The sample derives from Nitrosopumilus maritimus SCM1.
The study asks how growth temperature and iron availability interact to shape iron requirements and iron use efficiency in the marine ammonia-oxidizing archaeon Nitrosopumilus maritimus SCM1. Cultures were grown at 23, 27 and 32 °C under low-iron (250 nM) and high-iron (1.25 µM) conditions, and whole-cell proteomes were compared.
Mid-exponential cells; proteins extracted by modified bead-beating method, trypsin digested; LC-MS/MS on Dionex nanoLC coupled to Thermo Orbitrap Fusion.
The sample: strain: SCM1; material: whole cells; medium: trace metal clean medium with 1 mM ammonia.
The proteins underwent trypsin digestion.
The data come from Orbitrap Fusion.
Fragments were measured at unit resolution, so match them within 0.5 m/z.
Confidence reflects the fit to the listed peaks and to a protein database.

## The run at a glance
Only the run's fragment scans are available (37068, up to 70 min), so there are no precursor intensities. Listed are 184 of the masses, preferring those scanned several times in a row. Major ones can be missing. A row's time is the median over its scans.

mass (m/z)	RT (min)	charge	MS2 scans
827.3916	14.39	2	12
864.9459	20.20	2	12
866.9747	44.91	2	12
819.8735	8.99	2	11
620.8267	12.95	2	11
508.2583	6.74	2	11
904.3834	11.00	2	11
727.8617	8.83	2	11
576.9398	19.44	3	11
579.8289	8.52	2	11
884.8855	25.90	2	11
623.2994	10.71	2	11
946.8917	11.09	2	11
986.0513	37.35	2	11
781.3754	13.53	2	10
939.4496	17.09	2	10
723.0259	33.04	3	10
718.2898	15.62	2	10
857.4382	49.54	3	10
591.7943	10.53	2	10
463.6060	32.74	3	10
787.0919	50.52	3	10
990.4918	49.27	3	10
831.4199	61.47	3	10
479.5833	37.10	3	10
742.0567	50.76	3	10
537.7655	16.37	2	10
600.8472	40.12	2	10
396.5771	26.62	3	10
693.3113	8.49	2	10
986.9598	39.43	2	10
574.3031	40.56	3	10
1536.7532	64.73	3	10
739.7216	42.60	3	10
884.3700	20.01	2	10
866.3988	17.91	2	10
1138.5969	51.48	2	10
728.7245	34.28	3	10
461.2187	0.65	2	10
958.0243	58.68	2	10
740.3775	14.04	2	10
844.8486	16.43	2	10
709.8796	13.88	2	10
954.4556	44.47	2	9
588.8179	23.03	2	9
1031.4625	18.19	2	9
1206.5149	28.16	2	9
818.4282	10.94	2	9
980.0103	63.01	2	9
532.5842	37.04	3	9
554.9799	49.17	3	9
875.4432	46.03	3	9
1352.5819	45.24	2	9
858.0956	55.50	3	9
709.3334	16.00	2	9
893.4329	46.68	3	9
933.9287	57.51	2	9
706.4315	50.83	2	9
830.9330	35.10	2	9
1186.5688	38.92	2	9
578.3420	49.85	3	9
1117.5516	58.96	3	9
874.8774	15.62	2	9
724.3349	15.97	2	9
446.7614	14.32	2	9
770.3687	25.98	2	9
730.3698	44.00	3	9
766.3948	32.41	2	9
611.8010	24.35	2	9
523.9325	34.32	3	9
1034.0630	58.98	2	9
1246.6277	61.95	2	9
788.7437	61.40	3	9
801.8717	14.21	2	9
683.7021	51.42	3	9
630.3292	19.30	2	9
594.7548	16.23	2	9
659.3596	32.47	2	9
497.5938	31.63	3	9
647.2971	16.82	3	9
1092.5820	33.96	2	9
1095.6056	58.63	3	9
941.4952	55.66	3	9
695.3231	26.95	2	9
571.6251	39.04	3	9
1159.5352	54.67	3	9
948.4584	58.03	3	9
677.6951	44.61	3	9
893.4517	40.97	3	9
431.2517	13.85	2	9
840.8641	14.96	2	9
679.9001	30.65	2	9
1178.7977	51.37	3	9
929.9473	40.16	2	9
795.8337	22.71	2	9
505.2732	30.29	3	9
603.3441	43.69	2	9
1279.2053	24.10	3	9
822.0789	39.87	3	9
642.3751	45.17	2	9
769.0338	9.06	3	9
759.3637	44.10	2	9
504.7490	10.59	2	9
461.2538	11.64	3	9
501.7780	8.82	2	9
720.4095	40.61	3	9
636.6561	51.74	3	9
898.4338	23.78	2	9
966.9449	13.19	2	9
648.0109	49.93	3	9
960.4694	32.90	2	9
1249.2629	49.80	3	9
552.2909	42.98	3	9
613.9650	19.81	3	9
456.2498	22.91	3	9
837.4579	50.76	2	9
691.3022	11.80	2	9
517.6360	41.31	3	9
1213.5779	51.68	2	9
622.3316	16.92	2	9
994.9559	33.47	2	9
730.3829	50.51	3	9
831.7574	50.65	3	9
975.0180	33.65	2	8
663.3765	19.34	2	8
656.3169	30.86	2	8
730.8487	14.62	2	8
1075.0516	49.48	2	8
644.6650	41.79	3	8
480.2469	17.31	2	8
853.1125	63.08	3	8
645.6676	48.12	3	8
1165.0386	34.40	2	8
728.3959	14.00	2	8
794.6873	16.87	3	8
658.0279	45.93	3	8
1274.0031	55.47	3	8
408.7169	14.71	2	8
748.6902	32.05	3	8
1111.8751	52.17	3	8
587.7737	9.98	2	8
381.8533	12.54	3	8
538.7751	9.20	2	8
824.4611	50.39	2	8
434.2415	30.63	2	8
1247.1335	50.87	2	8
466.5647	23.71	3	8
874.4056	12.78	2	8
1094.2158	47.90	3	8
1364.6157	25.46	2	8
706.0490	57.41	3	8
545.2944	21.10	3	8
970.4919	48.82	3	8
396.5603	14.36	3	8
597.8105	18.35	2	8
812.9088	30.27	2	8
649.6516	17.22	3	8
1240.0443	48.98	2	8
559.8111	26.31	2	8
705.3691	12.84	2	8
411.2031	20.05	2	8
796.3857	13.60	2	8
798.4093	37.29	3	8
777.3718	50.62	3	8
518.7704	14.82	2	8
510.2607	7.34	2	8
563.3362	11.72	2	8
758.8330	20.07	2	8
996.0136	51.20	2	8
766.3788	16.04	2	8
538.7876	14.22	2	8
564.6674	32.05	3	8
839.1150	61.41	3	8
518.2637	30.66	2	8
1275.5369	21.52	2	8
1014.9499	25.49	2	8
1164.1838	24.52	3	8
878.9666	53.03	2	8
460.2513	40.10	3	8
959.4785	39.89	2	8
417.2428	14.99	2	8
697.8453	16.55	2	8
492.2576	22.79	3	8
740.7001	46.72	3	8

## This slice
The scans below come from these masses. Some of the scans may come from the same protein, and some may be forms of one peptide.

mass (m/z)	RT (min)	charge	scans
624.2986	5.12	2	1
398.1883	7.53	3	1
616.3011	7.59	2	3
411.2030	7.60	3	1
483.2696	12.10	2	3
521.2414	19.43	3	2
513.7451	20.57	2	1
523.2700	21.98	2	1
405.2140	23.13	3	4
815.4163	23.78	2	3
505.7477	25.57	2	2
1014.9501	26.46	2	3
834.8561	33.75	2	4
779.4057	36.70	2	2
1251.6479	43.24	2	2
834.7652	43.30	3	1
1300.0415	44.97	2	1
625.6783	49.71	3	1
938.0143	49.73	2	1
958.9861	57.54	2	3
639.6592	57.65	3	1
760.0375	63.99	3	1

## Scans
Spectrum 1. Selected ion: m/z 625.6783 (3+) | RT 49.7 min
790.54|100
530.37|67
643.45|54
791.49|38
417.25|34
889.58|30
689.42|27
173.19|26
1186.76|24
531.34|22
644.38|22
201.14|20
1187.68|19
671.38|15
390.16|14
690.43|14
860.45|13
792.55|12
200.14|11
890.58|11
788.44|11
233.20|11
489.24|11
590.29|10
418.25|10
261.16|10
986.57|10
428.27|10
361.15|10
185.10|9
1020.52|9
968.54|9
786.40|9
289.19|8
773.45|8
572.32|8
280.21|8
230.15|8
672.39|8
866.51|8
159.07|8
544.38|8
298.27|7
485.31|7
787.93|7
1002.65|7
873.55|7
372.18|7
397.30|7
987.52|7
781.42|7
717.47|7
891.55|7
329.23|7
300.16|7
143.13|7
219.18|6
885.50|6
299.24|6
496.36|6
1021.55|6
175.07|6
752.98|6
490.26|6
Candidates, best first:
1. SIC[+57.0215]TQVPSLVFLLQNR, probability 99%
Ions assigned:
| m/z | ion |
|---|---|
| 173.19 | a2 |
| 175.07 | y1 |
| 201.14 | b2 |
| 289.19 | y2 |
| 361.15 | b3 |
| 417.25 | y3 |
| 418.25 | y3 M+1 |
| 428.27 | b8-H2O^2 |
| 530.37 | y4 |
| 531.34 | y4 M+1 |
| 572.32 | b5-H2O |
| 590.29 | b5 |
| 643.45 | y5 |
| 644.38 | y5 M+1 |
| 671.38 | b6-H2O |
| 689.42 | b6 |
| 690.43 | b6 M+1 |
| 773.45 | y6-NH3 |
| 786.40 | b7 |
| 790.54 | y6 |
| 791.49 | y6 M+1 |
| 873.55 | b8 |
| 885.50 | y15-H2O^2 |
| 889.58 | y7 |
| 890.58 | y7 M+1 |
| 968.54 | b9-H2O |
| 986.57 | b9 |
| 987.52 | b9 M+1 |
| 1002.65 | y8 |
| 1186.76 | y10 |
| 1187.68 | y10 M+1 |

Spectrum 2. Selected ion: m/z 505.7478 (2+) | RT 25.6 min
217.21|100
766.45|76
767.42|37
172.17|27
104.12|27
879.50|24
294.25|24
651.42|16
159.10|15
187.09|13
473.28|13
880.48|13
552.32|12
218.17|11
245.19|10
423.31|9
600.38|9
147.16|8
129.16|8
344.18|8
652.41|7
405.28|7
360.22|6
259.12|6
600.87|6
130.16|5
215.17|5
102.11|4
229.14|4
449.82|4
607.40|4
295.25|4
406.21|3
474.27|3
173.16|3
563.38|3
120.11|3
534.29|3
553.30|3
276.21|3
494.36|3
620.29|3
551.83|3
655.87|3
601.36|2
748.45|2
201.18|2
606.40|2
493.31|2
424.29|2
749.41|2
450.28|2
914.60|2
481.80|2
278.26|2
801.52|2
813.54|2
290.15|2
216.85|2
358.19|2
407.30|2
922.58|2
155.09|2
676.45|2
Candidates, best first:
1. MIDVEEFK, probability 99%
Ions assigned:
| m/z | ion |
|---|---|
| 120.11 | imm. F |
| 129.16 | y1-H2O |
| 147.16 | y1 |
| 217.21 | a2 |
| 245.19 | b2 |
| 276.21 | y2-H2O |
| 294.25 | y2 |
| 360.22 | b3 |
| 405.28 | y3-H2O |
| 423.31 | y3 |
| 424.29 | y3 M+1 |
| 534.29 | y4-H2O |
| 552.32 | y4 |
| 553.30 | y4 M+1 |
| 651.42 | y5 |
| 652.41 | y5 M+1 |
| 748.45 | y6-H2O |
| 766.45 | y6 |
| 767.42 | y6 M+1 |
| 879.50 | y7 |
| 880.48 | y7 M+1 |

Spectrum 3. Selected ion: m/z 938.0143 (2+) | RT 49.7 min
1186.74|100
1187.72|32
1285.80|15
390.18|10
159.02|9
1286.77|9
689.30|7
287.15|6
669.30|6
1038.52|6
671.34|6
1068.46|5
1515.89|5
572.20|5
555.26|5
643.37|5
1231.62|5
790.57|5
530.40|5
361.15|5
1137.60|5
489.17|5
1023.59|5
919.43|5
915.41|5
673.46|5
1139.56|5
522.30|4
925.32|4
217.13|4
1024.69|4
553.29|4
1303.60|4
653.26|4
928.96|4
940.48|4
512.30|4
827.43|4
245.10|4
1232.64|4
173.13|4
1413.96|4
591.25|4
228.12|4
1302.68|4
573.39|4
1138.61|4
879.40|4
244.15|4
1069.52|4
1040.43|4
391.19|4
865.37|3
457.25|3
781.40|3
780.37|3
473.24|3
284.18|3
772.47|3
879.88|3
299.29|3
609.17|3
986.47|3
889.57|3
The same neutral mass as scan 1, at another charge and at about the same time. Recurring here: that scan's b3, b6, b9, y4, y6, y7 and y10.
Candidates, best first:
1. SIC[+57.0215]TQVPSLVFLLQNR, probability 99%
Ions assigned:
| m/z | ion |
|---|---|
| 173.13 | a2 |
| 361.15 | b3 |
| 512.30 | y4-H2O |
| 530.40 | y4 |
| 572.20 | b5-H2O |
| 671.34 | b6-H2O |
| 689.30 | b6 |
| 772.47 | y6-H2O |
| 790.57 | y6 |
| 889.57 | y7 |
| 986.47 | b9 |
| 1068.46 | b10-NH3 |
| 1069.52 | b10-NH3 M+1 |
| 1186.74 | y10 |
| 1187.72 | y10 M+1 |
| 1285.80 | y11 |
| 1286.77 | y11 M+1 |
| 1413.96 | y12 |

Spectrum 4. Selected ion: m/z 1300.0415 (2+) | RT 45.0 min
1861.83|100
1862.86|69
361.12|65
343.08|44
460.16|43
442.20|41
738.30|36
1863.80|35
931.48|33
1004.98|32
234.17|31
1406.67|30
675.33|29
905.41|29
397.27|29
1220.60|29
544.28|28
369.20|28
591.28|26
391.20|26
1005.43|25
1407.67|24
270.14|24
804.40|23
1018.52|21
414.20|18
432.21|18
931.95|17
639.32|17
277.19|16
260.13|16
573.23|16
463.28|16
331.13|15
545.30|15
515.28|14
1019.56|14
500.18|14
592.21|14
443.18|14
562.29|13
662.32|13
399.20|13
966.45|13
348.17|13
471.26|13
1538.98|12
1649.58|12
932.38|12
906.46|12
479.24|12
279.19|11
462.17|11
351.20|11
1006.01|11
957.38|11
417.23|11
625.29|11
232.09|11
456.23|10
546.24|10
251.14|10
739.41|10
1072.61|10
Candidates, best first:
1. EAC[+57.0215]VMFPDNEGESDITEMFYSK, probability 99%
Ions assigned:
| m/z | ion |
|---|---|
| 234.17 | y2 |
| 343.08 | b3-H2O |
| 361.12 | b3 |
| 397.27 | y3 |
| 432.21 | a4 |
| 442.20 | b4-H2O |
| 443.18 | b4-H2O M+1 |
| 460.16 | b4 |
| 544.28 | y4 |
| 573.23 | b5-H2O |
| 591.28 | b5 |
| 675.33 | y5 |
| 738.30 | b6 |
| 739.41 | b6 M+1 |
| 804.40 | y6 |
| 905.41 | y7 |
| 906.46 | y7 M+1 |
| 931.48 | y16^2 |
| 1004.98 | y17^2 |
| 1018.52 | y8 |
| 1019.56 | y8 M+1 |
| 1220.60 | y10 |
| 1406.67 | y12 |
| 1407.67 | y12 M+1 |
| 1649.58 | y14 |
| 1861.83 | y16 |
| 1862.86 | y16 M+1 |

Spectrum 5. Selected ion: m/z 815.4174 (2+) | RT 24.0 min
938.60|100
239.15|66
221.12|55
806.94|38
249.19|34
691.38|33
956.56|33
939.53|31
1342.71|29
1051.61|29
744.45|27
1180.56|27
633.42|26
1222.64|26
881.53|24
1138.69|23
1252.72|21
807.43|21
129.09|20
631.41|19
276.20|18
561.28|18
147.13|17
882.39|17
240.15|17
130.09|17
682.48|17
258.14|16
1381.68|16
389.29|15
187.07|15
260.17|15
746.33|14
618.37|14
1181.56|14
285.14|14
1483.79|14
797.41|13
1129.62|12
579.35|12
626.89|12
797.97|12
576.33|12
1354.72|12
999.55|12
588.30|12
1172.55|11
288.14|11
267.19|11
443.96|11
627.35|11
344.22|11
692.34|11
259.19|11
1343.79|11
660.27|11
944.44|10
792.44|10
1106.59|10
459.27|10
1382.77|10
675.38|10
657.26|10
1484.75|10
Candidates, best first:
1. TFENSIGHLNQLEK, probability 99%
Ions assigned:
| m/z | ion |
|---|---|
| 129.09 | y1-H2O |
| 147.13 | y1 |
| 221.12 | a2 |
| 249.19 | b2 |
| 276.20 | y2 |
| 389.29 | y3 |
| 443.96 | b8^2 |
| 561.28 | b5-H2O |
| 579.35 | b5 |
| 626.89 | y11^2 |
| 631.41 | y5 |
| 675.38 | b6-NH3 |
| 691.38 | y12^2 |
| 692.34 | b6 |
| 744.45 | y6 |
| 881.53 | y7 |
| 882.39 | y7 M+1 |
| 938.60 | y8 |
| 939.53 | y8 M+1 |
| 999.55 | b9 |
| 1051.61 | y9 |
| 1138.69 | y10 |
| 1252.72 | y11 |
| 1354.72 | b12 |
| 1381.68 | y12 |
| 1382.77 | y12 M+1 |
| 1483.79 | b13 |
| 1484.75 | b13 M+1 |

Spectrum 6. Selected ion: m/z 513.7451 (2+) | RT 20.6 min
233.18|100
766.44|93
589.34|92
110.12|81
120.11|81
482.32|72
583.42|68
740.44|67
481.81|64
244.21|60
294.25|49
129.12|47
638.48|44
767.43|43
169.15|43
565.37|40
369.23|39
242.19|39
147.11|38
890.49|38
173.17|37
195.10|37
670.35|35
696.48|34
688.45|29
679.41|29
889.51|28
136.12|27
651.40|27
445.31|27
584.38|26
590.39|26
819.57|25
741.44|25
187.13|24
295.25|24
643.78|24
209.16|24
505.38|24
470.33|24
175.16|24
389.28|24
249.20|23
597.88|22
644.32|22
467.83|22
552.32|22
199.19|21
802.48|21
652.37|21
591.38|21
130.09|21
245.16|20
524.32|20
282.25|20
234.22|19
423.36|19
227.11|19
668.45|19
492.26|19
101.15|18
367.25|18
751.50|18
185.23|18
Compared with scan 2, this peptide measures about 15.99 Da heavier. Recurring here: that scan's y1, y2, y3, y4, y5 and y6.
Candidates, best first:
1. M[+15.9949]IDVEEFK, probability 99%
Ions assigned:
| m/z | ion |
|---|---|
| 129.12 | y1-H2O |
| 147.11 | y1 |
| 233.18 | a2 |
| 294.25 | y2 |
| 423.36 | y3 |
| 552.32 | y4 |
| 651.40 | y5 |
| 766.44 | y6 |
| 767.43 | y6 M+1 |

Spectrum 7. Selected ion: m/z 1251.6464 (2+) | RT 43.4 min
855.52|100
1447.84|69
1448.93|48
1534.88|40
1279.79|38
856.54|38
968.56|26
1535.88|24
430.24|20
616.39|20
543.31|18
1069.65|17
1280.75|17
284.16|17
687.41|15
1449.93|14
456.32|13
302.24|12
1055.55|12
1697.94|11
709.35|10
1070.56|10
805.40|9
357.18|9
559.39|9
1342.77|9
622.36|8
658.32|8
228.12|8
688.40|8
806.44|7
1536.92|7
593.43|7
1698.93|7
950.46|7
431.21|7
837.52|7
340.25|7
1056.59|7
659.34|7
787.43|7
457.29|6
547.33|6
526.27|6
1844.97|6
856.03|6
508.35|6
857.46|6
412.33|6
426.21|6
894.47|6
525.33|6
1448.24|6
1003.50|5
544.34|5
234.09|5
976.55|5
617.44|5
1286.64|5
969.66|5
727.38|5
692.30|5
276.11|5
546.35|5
Candidates, best first:
1. DSVQIDFYSPAPITLPAAGPEVSK, probability 99%
Ions assigned:
| m/z | ion |
|---|---|
| 234.09 | y2 |
| 284.16 | b3-H2O |
| 302.24 | b3 |
| 412.33 | b4-H2O |
| 430.24 | b4 |
| 431.21 | b4 M+1 |
| 525.33 | b5-H2O |
| 526.27 | b5-NH3 |
| 543.31 | b5 |
| 544.34 | b5 M+1 |
| 559.39 | y5 |
| 616.39 | y6 |
| 617.44 | y6 M+1 |
| 658.32 | b6 |
| 687.41 | y7 |
| 688.40 | y7 M+1 |
| 787.43 | b7-H2O |
| 805.40 | b7 |
| 837.52 | y9-H2O |
| 855.52 | y9 |
| 950.46 | b8-H2O |
| 968.56 | y10 or b8 |
| 1055.55 | b9 |
| 1056.59 | b9 M+1 |
| 1069.65 | y11 |
| 1070.56 | y11 M+1 |
| 1279.79 | y13 |
| 1280.75 | y13 M+1 |
| 1447.84 | y15 |
| 1534.88 | y16 |
| 1535.88 | y16 M+1 |
| 1697.94 | y17 |
| 1698.93 | y17 M+1 |
| 1844.97 | y18 |

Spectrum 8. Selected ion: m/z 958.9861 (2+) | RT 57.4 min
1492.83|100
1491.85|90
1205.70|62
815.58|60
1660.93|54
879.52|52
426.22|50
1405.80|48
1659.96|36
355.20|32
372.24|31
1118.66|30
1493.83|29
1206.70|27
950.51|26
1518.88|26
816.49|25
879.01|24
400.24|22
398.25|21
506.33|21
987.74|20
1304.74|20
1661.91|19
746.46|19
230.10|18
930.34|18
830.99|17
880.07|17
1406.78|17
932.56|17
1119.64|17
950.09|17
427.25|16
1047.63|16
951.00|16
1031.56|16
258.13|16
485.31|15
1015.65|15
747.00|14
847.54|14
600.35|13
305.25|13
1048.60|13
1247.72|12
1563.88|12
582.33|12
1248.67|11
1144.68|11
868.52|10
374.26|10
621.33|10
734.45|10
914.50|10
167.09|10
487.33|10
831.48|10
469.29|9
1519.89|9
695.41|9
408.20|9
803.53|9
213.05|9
Candidates, best first:
1. C[+57.0215]PPAPFEASLLIDSMLR, probability 99%
Ions assigned:
| m/z | ion |
|---|---|
| 230.10 | a2 |
| 258.13 | b2 |
| 355.20 | b3 |
| 398.25 | a4 |
| 408.20 | b4-H2O |
| 426.22 | b4 |
| 427.25 | b4 M+1 |
| 506.33 | y4 |
| 621.33 | y5 |
| 734.45 | y6 |
| 746.46 | y13^2 |
| 847.54 | y7 |
| 879.01 | y16^2 |
| 950.09 | precursor-H2O^2 |
| 1047.63 | y9 |
| 1048.60 | y9 M+1 |
| 1118.66 | y10 |
| 1119.64 | y10 M+1 |
| 1247.72 | y11 |
| 1248.67 | y11 M+1 |
| 1491.85 | y13 |
| 1492.83 | y13 M+1 |
| 1659.96 | y15 |

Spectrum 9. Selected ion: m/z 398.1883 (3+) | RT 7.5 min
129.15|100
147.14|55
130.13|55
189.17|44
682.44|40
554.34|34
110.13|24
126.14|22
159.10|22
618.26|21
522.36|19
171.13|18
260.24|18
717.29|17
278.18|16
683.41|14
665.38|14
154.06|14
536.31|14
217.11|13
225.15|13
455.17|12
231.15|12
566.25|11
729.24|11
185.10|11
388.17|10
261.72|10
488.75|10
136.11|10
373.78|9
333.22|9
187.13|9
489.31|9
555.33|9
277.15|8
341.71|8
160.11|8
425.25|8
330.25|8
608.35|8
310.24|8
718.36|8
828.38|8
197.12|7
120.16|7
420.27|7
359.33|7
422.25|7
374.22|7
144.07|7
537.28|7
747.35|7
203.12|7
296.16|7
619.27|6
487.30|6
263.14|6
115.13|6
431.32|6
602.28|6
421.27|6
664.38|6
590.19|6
Candidates, best first:
1. SEDDSHYVIK, probability 99%
Ions assigned:
| m/z | ion |
|---|---|
| 110.13 | imm. H |
| 129.15 | y1-H2O |
| 136.11 | imm. Y |
| 147.14 | y1 |
| 189.17 | a2 |
| 217.11 | b2 |
| 260.24 | y2 |
| 261.72 | y4^2 |
| 330.25 | y5^2 |
| 359.33 | y3 |
| 373.78 | y6^2 |
| 422.25 | y7-H2O^2 |
| 431.32 | y7^2 |
| 488.75 | y8^2 |
| 522.36 | y4 |

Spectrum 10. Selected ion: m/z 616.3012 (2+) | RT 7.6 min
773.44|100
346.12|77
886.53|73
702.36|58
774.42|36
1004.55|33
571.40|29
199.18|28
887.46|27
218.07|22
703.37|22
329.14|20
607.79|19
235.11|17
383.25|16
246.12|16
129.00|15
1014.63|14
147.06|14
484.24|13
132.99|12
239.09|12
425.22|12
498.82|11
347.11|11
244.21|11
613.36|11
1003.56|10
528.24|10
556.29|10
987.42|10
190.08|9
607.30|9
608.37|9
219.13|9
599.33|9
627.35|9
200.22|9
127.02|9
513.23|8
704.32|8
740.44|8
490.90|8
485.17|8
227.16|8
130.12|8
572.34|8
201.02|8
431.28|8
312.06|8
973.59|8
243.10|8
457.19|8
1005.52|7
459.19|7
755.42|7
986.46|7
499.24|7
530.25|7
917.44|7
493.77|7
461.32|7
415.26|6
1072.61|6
Candidates, best first:
1. C[+57.0215]GQLAMSTHVK, probability 99%
Ions assigned:
| m/z | ion |
|---|---|
| 132.99 | a1 |
| 147.06 | y1 |
| 190.08 | a2 |
| 218.07 | b2 |
| 246.12 | y2 |
| 329.14 | b3-NH3 |
| 346.12 | b3 |
| 383.25 | y3 |
| 431.28 | a4 |
| 459.19 | b4 |
| 484.24 | y4 |
| 493.77 | b9^2 |
| 513.23 | b5-NH3 |
| 530.25 | b5 |
| 571.40 | y5 |
| 572.34 | y5 M+1 |
| 607.30 | precursor-H2O^2 |
| 702.36 | y6 |
| 703.37 | y6 M+1 |
| 755.42 | y7-H2O |
| 773.44 | y7 |
| 774.42 | y7 M+1 |
| 886.53 | y8 |
| 887.46 | y8 M+1 |
| 986.46 | b9 |
| 1014.63 | y9 |

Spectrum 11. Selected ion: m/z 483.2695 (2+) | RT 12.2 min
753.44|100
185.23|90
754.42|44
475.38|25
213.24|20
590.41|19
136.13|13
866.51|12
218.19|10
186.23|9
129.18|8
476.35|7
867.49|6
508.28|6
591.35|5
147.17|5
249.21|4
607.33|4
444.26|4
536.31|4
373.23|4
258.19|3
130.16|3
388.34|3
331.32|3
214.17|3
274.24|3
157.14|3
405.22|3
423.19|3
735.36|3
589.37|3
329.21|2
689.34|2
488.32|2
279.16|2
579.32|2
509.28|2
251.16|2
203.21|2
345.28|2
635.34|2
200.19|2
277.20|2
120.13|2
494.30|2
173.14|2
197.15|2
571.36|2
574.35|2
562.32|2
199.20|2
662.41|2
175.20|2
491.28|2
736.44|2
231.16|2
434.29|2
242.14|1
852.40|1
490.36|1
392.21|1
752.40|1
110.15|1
Candidates, best first:
1. VIYDSGLAK, probability 99%
Ions assigned:
| m/z | ion |
|---|---|
| 129.18 | y1-H2O |
| 136.13 | imm. Y |
| 147.17 | y1 |
| 185.23 | a2 |
| 213.24 | b2 |
| 218.19 | y2 |
| 331.32 | y3 |
| 388.34 | y4 |
| 475.38 | y5 |
| 476.35 | y5 M+1 |
| 590.41 | y6 |
| 591.35 | y6 M+1 |
| 607.33 | a6 |
| 735.36 | y7-H2O |
| 753.44 | y7 |
| 754.42 | y7 M+1 |
| 866.51 | y8 |
| 867.49 | y8 M+1 |

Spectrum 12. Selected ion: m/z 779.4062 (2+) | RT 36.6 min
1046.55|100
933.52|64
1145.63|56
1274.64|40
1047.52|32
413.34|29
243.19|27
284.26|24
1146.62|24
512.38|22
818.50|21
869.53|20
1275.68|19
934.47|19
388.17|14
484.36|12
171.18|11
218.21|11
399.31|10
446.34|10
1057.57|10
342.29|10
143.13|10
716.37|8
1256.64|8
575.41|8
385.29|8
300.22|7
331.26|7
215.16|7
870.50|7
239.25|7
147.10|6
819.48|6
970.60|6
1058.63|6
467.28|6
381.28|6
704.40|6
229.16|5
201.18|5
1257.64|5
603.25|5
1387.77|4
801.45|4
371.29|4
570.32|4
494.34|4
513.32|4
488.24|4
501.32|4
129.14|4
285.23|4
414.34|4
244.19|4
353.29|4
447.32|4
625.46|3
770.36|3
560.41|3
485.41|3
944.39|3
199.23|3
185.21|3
Candidates, best first:
1. GLIEVIDNEEDIAK, probability 99%
Ions assigned:
| m/z | ion |
|---|---|
| 129.14 | y1-H2O |
| 143.13 | a2 |
| 147.10 | y1 |
| 171.18 | b2 |
| 201.18 | y2-NH3 |
| 218.21 | y2 |
| 284.26 | b3 |
| 331.26 | y3 |
| 385.29 | a4 |
| 413.34 | b4 |
| 414.34 | b4 M+1 |
| 446.34 | y4 |
| 447.32 | y4 M+1 |
| 467.28 | y8^2 |
| 484.36 | a5 |
| 494.34 | b5-H2O |
| 512.38 | b5 |
| 513.32 | b5 M+1 |
| 575.41 | y5 |
| 625.46 | b6 |
| 704.40 | y6 |
| 770.36 | precursor-H2O^2 |
| 801.45 | y7-NH3 |
| 818.50 | y7 |
| 819.48 | y7 M+1 |
| 933.52 | y8 |
| 934.47 | y8 M+1 |
| 1046.55 | y9 |
| 1047.52 | y9 M+1 |
| 1145.63 | y10 |
| 1146.62 | y10 M+1 |
| 1256.64 | y11-H2O |
| 1274.64 | y11 |
| 1275.68 | y11 M+1 |
| 1387.77 | y12 |

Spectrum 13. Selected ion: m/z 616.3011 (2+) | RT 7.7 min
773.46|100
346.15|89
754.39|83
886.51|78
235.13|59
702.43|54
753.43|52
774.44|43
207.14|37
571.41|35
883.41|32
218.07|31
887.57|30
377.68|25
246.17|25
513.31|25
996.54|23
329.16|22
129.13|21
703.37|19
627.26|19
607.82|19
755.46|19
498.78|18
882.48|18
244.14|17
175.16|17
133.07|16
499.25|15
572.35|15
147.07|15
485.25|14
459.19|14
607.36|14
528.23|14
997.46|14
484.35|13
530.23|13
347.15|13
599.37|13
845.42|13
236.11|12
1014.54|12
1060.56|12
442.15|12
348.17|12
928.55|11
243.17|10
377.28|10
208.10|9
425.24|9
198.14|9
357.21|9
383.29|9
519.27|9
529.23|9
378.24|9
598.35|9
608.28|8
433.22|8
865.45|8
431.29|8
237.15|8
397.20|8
The same precursor as scan 10 and at about the same time. Shared peaks include scan 10's y2, y3, y4, y5, y6, y7, y8 and y9.
Candidates, best first:
1. C[+57.0215]GQLAMSTHVK, probability 99%
Ions assigned:
| m/z | ion |
|---|---|
| 129.13 | y1-H2O |
| 133.07 | a1 |
| 147.07 | y1 |
| 218.07 | b2 |
| 246.17 | y2 |
| 329.16 | b3-NH3 |
| 346.15 | b3 |
| 383.29 | y3 |
| 431.29 | a4 |
| 442.15 | b4-NH3 |
| 459.19 | b4 |
| 484.35 | y4 |
| 513.31 | b5-NH3 |
| 530.23 | b5 |
| 571.41 | y5 |
| 572.35 | y5 M+1 |
| 607.36 | precursor-H2O^2 |
| 702.43 | y6 |
| 703.37 | y6 M+1 |
| 773.46 | y7 |
| 774.44 | y7 M+1 |
| 886.51 | y8 |
| 887.57 | y8 M+1 |
| 996.54 | y9-H2O |
| 997.46 | y9-H2O M+1 |
| 1014.54 | y9 |

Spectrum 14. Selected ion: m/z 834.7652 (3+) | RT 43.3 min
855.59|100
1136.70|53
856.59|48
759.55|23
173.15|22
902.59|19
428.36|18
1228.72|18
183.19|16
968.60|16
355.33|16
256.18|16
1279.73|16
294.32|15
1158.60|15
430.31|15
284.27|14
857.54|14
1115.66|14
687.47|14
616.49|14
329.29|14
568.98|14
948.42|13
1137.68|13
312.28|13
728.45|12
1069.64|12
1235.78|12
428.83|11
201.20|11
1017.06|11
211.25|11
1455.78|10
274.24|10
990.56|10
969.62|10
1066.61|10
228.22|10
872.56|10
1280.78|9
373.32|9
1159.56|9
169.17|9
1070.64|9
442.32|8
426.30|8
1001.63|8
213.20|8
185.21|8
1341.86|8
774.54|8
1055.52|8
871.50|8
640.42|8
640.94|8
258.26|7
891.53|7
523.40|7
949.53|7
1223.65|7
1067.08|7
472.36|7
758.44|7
The same neutral mass as scan 7, at another charge and at about the same time. Shared peaks include scan 7's b4, b9, y6, y7, y9, y11 and y13.
Candidates, best first:
1. DSVQIDFYSPAPITLPAAGPEVSK, probability 90%
Ions assigned:
| m/z | ion |
|---|---|
| 185.21 | b2-H2O |
| 274.24 | a3 |
| 284.27 | b3-H2O |
| 428.36 | y9^2 |
| 430.31 | b4 |
| 616.49 | y6 |
| 687.47 | y7 |
| 758.44 | y8 |
| 855.59 | y9 |
| 856.59 | y9 M+1 |
| 968.60 | y10 |
| 969.62 | y10 M+1 |
| 1055.52 | b9 |
| 1069.64 | y11 |
| 1070.64 | y11 M+1 |
| 1223.65 | b11 |
| 1279.73 | y13 |
| 1280.78 | y13 M+1 |

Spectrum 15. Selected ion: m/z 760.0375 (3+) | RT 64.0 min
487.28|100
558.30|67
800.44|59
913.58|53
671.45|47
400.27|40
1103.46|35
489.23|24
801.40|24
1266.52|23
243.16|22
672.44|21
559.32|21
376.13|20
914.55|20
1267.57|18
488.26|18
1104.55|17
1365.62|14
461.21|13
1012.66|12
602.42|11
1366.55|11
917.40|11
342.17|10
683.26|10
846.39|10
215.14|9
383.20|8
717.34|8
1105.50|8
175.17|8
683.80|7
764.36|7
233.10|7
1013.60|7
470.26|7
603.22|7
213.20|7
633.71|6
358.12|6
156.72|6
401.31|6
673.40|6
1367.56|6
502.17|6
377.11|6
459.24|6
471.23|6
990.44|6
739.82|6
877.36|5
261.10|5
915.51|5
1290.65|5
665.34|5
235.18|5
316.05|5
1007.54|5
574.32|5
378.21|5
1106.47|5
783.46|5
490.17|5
Candidates, best first:
1. MEDLIDEAADYVLELASPQR, probability 99%
Ions assigned:
| m/z | ion |
|---|---|
| 175.17 | y1 |
| 233.10 | a2 |
| 243.16 | b2-H2O |
| 261.10 | b2 |
| 358.12 | b3-H2O |
| 376.13 | b3 |
| 377.11 | b3 M+1 |
| 383.20 | y3-NH3 |
| 400.27 | y3 |
| 401.31 | y3 M+1 |
| 461.21 | a4 |
| 470.26 | y4-NH3 |
| 487.28 | y4 |
| 488.26 | y4 M+1 |
| 489.23 | b4 |
| 490.17 | b4 M+1 |
| 558.30 | y5 |
| 559.32 | y5 M+1 |
| 574.32 | a5 |
| 602.42 | b5 |
| 633.71 | b11^2 |
| 671.45 | y6 |
| 672.44 | y6 M+1 |
| 683.26 | b12^2 |
| 717.34 | b6 |
| 739.82 | b13^2 |
| 783.46 | y7-NH3 |
| 800.44 | y7 |
| 801.40 | y7 M+1 |
| 846.39 | b7 |
| 913.58 | y8 |
| 914.55 | y8 M+1 |
| 917.40 | b8 |
| 1012.66 | y9 |
| 1013.60 | y9 M+1 |
| 1103.46 | b10 |
| 1104.55 | b10 M+1 |
| 1266.52 | b11 |
| 1267.57 | b11 M+1 |
| 1290.65 | y11 |
| 1365.62 | b12 |
| 1366.55 | b12 M+1 |

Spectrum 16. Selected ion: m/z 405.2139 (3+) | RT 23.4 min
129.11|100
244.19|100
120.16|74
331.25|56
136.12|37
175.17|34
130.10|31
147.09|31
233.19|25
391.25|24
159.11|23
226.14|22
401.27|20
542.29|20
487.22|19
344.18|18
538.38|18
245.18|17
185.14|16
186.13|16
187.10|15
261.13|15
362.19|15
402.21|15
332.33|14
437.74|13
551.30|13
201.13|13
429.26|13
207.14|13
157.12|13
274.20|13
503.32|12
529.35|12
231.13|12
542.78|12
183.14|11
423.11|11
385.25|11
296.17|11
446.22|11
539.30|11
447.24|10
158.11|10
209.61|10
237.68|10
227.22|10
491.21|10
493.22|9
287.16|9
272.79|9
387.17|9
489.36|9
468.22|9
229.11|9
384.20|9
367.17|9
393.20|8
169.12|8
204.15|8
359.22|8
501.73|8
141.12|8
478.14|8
Candidates, best first:
1. GKPYTEFFPK, probability 99%
Ions assigned:
| m/z | ion |
|---|---|
| 120.16 | imm. F |
| 129.11 | y1-H2O |
| 136.12 | imm. Y |
| 147.09 | y1 |
| 169.12 | b2-NH3 |
| 226.14 | y2-H2O |
| 244.19 | y2 |
| 274.20 | b5^2 |
| 391.25 | y3 |
| 429.26 | b4-NH3 |
| 446.22 | b4 |
| 538.38 | y4 |

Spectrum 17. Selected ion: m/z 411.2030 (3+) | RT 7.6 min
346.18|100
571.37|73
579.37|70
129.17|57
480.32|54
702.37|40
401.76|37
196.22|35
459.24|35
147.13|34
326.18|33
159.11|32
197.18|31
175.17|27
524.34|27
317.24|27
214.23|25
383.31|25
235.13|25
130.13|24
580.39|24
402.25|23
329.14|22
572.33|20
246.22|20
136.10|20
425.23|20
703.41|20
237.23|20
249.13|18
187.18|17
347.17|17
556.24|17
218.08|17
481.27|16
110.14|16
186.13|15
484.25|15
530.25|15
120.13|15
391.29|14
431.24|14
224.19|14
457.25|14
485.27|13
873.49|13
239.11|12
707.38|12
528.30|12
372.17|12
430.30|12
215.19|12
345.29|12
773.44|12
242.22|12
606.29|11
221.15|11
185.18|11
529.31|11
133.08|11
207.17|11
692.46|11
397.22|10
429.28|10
Same neutral mass as scan 13, in a different charge state and at about the same time. Shared peaks include that scan's b5, y1, y2, y3, y4, y5, y6 and y7.
Candidates, best first:
1. C[+57.0215]GQLAMSTHVK, probability 99%
Ions assigned:
| m/z | ion |
|---|---|
| 110.14 | imm. H |
| 129.17 | y1-H2O |
| 133.08 | a1 |
| 147.13 | y1 |
| 218.08 | b2 |
| 246.22 | y2 |
| 329.14 | b3-NH3 |
| 346.18 | b3 |
| 383.31 | y3 |
| 425.23 | b8^2 |
| 431.24 | a4 |
| 459.24 | b4 |
| 484.25 | y4 |
| 530.25 | b5 |
| 571.37 | y5 |
| 572.33 | y5 M+1 |
| 702.37 | y6 |
| 703.41 | y6 M+1 |
| 773.44 | y7 |

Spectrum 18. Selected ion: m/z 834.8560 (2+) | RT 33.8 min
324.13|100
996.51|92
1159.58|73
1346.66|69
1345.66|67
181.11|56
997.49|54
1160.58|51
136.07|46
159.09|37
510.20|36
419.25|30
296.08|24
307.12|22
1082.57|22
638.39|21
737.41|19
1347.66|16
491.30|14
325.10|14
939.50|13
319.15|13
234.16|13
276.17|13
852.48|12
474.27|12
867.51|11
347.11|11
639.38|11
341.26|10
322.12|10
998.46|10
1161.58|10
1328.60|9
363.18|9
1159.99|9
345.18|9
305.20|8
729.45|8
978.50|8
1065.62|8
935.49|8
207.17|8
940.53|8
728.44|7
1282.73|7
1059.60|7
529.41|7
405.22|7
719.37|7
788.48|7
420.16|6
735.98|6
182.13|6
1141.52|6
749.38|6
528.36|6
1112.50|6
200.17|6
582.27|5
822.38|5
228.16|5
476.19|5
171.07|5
Candidates, best first:
1. YC[+57.0215]WYGSDVFQESK, probability 99%
Ions assigned:
| m/z | ion |
|---|---|
| 159.09 | imm. W |
| 234.16 | y2 |
| 296.08 | a2 |
| 307.12 | b2-NH3 |
| 324.13 | b2 |
| 345.18 | y3-H2O |
| 363.18 | y3 |
| 474.27 | y4-NH3 |
| 491.30 | y4 |
| 510.20 | b3 |
| 638.39 | y5 |
| 639.38 | y5 M+1 |
| 719.37 | y6-H2O |
| 737.41 | y6 |
| 852.48 | y7 |
| 939.50 | y8 |
| 940.53 | y8 M+1 |
| 978.50 | y9-H2O |
| 996.51 | y9 |
| 997.49 | y9 M+1 |
| 1141.52 | y10-H2O |
| 1159.58 | y10 |
| 1328.60 | y11-NH3 |
| 1345.66 | y11 |
| 1346.66 | y11 M+1 |

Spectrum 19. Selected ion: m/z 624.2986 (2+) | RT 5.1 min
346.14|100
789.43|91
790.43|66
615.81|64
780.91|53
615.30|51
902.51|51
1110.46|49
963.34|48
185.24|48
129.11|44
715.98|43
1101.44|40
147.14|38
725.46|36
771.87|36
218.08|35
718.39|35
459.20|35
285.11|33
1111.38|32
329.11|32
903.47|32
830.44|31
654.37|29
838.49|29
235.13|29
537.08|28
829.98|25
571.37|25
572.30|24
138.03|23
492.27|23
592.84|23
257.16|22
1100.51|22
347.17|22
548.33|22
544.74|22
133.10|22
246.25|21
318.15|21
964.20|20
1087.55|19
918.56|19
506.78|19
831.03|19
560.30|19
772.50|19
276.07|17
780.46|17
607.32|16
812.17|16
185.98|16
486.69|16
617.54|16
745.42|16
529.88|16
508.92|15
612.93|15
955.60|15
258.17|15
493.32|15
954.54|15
Compared with scan 10, the neutral mass is about 15.99 Da heavier. The peaks in common include scan 10's b2, b3, b4, y1, y2 and y5. Moved by the same mass: that scan's y6 to 718.39, y7 to 789.43, y8 to 902.51.
Candidates, best first:
1. C[+57.0215]GQLAM[+15.9949]STHVK, probability 99%
Ions assigned:
| m/z | ion |
|---|---|
| 129.11 | y1-H2O |
| 133.10 | a1 |
| 147.14 | y1 |
| 218.08 | b2 |
| 246.25 | y2 |
| 318.15 | a3 |
| 329.11 | b3-NH3 |
| 346.14 | b3 |
| 459.20 | b4 |
| 571.37 | y5 |
| 615.30 | precursor-H2O^2 |
| 718.39 | y6 |
| 789.43 | y7 |
| 902.51 | y8 |
| 903.47 | y8 M+1 |
| 1087.55 | y10 |
| 1101.44 | b10 |

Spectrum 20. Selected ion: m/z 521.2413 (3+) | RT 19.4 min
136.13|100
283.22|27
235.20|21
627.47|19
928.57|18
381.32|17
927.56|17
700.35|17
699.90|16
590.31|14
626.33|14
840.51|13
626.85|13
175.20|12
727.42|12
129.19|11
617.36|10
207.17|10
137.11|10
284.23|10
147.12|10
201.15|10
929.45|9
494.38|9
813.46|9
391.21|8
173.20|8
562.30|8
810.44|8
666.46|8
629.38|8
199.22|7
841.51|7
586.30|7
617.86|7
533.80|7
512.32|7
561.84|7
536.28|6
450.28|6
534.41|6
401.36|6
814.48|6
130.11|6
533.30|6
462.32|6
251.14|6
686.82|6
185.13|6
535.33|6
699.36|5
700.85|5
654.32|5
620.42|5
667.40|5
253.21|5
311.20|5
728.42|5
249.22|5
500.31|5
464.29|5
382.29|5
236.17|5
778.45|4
Candidates, best first:
1. YFEGHDFGDLPHK, probability 99%
Ions assigned:
| m/z | ion |
|---|---|
| 129.19 | y1-H2O |
| 136.13 | imm. Y |
| 147.12 | y1 |
| 283.22 | a2 |
| 284.23 | y2 |
| 311.20 | b2 |
| 381.32 | y3 |
| 382.29 | y3 M+1 |
| 494.38 | y4 |
| 533.30 | y9^2 |
| 561.84 | y10^2 |
| 626.33 | y11^2 |
| 666.46 | y6 |
| 699.90 | y12^2 |
| 813.46 | y7 |
| 928.57 | y8 |
| 929.45 | y8 M+1 |

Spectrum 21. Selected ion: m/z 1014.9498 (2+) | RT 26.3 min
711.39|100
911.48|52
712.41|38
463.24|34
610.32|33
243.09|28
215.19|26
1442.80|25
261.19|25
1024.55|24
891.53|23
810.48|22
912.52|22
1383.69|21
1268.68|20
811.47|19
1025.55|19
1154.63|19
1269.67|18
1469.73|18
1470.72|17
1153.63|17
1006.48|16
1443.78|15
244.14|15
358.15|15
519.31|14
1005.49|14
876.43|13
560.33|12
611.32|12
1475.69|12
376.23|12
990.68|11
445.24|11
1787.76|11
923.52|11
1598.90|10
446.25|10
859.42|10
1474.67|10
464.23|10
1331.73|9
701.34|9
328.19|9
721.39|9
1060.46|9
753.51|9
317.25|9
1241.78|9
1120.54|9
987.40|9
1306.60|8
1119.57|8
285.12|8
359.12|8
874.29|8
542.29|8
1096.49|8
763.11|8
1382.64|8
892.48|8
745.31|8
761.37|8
Candidates, best first:
1. IEDSDSNDELTVTFSDNK, probability 99%
Ions assigned:
| m/z | ion |
|---|---|
| 215.19 | a2 |
| 243.09 | b2 |
| 261.19 | y2 |
| 358.15 | b3 |
| 376.23 | y3 |
| 445.24 | b4 |
| 463.24 | y4 |
| 464.23 | y4 M+1 |
| 542.29 | b5-H2O |
| 560.33 | b5 |
| 610.32 | y5 |
| 611.32 | y5 M+1 |
| 711.39 | y6 |
| 712.41 | y6 M+1 |
| 761.37 | b7 |
| 810.48 | y7 |
| 859.42 | b8-NH3 |
| 876.43 | b8 |
| 911.48 | y8 |
| 912.52 | y8 M+1 |
| 987.40 | b9-H2O |
| 1005.49 | b9 |
| 1024.55 | y9 |
| 1025.55 | y9 M+1 |
| 1153.63 | y10 |
| 1268.68 | y11 |
| 1269.67 | y11 M+1 |
| 1382.64 | y12 |
| 1469.73 | y13 |
| 1470.72 | y13 M+1 |

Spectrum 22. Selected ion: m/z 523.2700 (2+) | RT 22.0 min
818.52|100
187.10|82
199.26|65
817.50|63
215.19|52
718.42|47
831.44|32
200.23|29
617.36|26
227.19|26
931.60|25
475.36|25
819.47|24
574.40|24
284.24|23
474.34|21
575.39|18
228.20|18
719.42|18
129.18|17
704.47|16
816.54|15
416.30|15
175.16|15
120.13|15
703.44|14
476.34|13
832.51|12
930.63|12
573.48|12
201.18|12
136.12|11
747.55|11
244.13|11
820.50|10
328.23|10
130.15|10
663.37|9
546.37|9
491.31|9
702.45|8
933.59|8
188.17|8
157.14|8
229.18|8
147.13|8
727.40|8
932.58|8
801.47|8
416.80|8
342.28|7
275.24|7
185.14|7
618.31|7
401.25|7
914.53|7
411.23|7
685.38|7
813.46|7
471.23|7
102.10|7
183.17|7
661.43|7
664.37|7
Candidates, best first:
1. DVLTAFDHK, probability 99%
Ions assigned:
| m/z | ion |
|---|---|
| 120.13 | imm. F |
| 129.18 | y1-H2O |
| 147.13 | y1 |
| 187.10 | a2 |
| 215.19 | b2 |
| 284.24 | y2 |
| 328.23 | b3 |
| 401.25 | a4 |
| 411.23 | b4-H2O |
| 416.30 | y7^2 |
| 546.37 | y4 |
| 617.36 | y5 |
| 618.31 | y5 M+1 |
| 718.42 | y6 |
| 719.42 | y6 M+1 |
| 813.46 | y7-H2O |
| 831.44 | y7 |
| 832.51 | y7 M+1 |
| 930.63 | y8 |

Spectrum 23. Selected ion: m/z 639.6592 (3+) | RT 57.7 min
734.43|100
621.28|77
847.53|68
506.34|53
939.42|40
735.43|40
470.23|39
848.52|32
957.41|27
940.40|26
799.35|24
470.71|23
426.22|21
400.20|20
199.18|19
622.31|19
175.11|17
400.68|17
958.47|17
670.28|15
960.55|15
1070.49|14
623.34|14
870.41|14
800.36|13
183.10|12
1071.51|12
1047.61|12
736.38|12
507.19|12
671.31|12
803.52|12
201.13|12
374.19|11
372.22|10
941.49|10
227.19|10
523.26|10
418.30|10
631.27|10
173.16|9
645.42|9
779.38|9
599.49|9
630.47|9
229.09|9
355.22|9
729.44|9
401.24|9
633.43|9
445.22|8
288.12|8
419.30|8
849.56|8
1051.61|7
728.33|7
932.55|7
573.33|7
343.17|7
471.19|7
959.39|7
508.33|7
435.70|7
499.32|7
The same neutral mass as scan 8, in a different charge state and at about the same time. Shared peaks include scan 8's b3, b4, y4, y5, y6, y7 and y9.
Candidates, best first:
1. C[+57.0215]PPAPFEASLLIDSMLR, probability 99%
Ions assigned:
| m/z | ion |
|---|---|
| 175.11 | y1 |
| 288.12 | y2 |
| 355.22 | b3 |
| 426.22 | b4 |
| 435.70 | b8^2 |
| 470.23 | b9-H2O^2 |
| 506.34 | y4 |
| 507.19 | y4 M+1 |
| 523.26 | b5 |
| 621.28 | y5 |
| 622.31 | y5 M+1 |
| 670.28 | b6 |
| 734.43 | y6 |
| 735.43 | y6 M+1 |
| 799.35 | b7 |
| 800.36 | b7 M+1 |
| 847.53 | y7 |
| 848.52 | y7 M+1 |
| 870.41 | b8 |
| 939.42 | b9-H2O |
| 940.40 | b9-H2O M+1 |
| 957.41 | b9 |
| 958.47 | b9 M+1 |
| 960.55 | y8 |
| 1047.61 | y9 |
| 1070.49 | b10 |
| 1071.51 | b10 M+1 |

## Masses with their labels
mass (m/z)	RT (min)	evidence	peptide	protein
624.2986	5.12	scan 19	C[+57.0215]GQLAM[+15.9949]STHVK	Transcriptional regulator, ArsR family (A9A2K9)
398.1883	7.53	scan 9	SEDDSHYVIK	6-pyruvoyl tetrahydropterin synthase (A9A4R1)
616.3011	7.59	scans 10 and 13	C[+57.0215]GQLAMSTHVK	Transcriptional regulator, ArsR family (A9A2K9)
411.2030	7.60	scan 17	C[+57.0215]GQLAMSTHVK	Transcriptional regulator, ArsR family (A9A2K9)
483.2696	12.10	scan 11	VIYDSGLAK	FAD-dependent pyridine nucleotide-disulphide oxidoreductase (A9A3Y1)
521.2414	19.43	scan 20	YFEGHDFGDLPHK	Transcriptional regulator, ArsR family (A9A2K9)
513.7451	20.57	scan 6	M[+15.9949]IDVEEFK	Uncharacterized protein (A9A3V5)
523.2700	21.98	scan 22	DVLTAFDHK	6-pyruvoyl tetrahydropterin synthase (A9A4R1)
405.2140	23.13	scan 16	GKPYTEFFPK	Nucleotidyl transferase (A9A5C1)
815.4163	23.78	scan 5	TFENSIGHLNQLEK	FAD-dependent pyridine nucleotide-disulphide oxidoreductase (A9A3Y1)
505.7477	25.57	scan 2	MIDVEEFK	Uncharacterized protein (A9A3V5)
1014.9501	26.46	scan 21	IEDSDSNDELTVTFSDNK	Uncharacterized protein (A9A3V5)
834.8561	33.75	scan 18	YC[+57.0215]WYGSDVFQESK	Transcriptional regulator, ArsR family (A9A2K9)
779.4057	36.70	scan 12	GLIEVIDNEEDIAK	6-pyruvoyl tetrahydropterin synthase (A9A4R1)
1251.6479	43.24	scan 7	DSVQIDFYSPAPITLPAAGPEVSK	FAD-dependent pyridine nucleotide-disulphide oxidoreductase (A9A3Y1)
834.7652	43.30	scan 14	DSVQIDFYSPAPITLPAAGPEVSK	FAD-dependent pyridine nucleotide-disulphide oxidoreductase (A9A3Y1)
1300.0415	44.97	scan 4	EAC[+57.0215]VMFPDNEGESDITEMFYSK	Transcriptional regulator, ArsR family (A9A2K9)
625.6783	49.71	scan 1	SIC[+57.0215]TQVPSLVFLLQNR	Transcriptional regulator, ArsR family (A9A2K9)
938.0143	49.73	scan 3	SIC[+57.0215]TQVPSLVFLLQNR	Transcriptional regulator, ArsR family (A9A2K9)
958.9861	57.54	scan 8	C[+57.0215]PPAPFEASLLIDSMLR	FAD-dependent pyridine nucleotide-disulphide oxidoreductase (A9A3Y1)
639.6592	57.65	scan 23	C[+57.0215]PPAPFEASLLIDSMLR	FAD-dependent pyridine nucleotide-disulphide oxidoreductase (A9A3Y1)
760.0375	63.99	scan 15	MEDLIDEAADYVLELASPQR	Transcriptional regulator, ArsR family (A9A2K9)

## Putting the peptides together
- Scans 1, 3, 4, 10, 13, 15, 17, 18, 19 and 20: 6 peptides of Transcriptional regulator, ArsR family (Nmar_1352, A9A2K9). These scans cover residues 1-20, 77-92, 94-106, 111-121, 216-237 and 251-263 of its 266 residues.
- Scans 2, 6 and 21: 2 peptides of Uncharacterized protein (Nmar_1759, A9A3V5). These scans cover residues 1-8 and 15-32 of its 48 residues.
- Scans 5, 7, 8, 11, 14 and 23: 4 peptides of FAD-dependent pyridine nucleotide-disulphide oxidoreductase (Nmar_1785, A9A3Y1). These scans cover residues 58-71, 158-174, 180-203 and 253-261 of its 382 residues.
- Scans 9, 12 and 22: 3 peptides of 6-pyruvoyl tetrahydropterin synthase (Nmar_1469, A9A4R1). These scans cover residues 64-77, 176-184 and 194-203 of its 272 residues.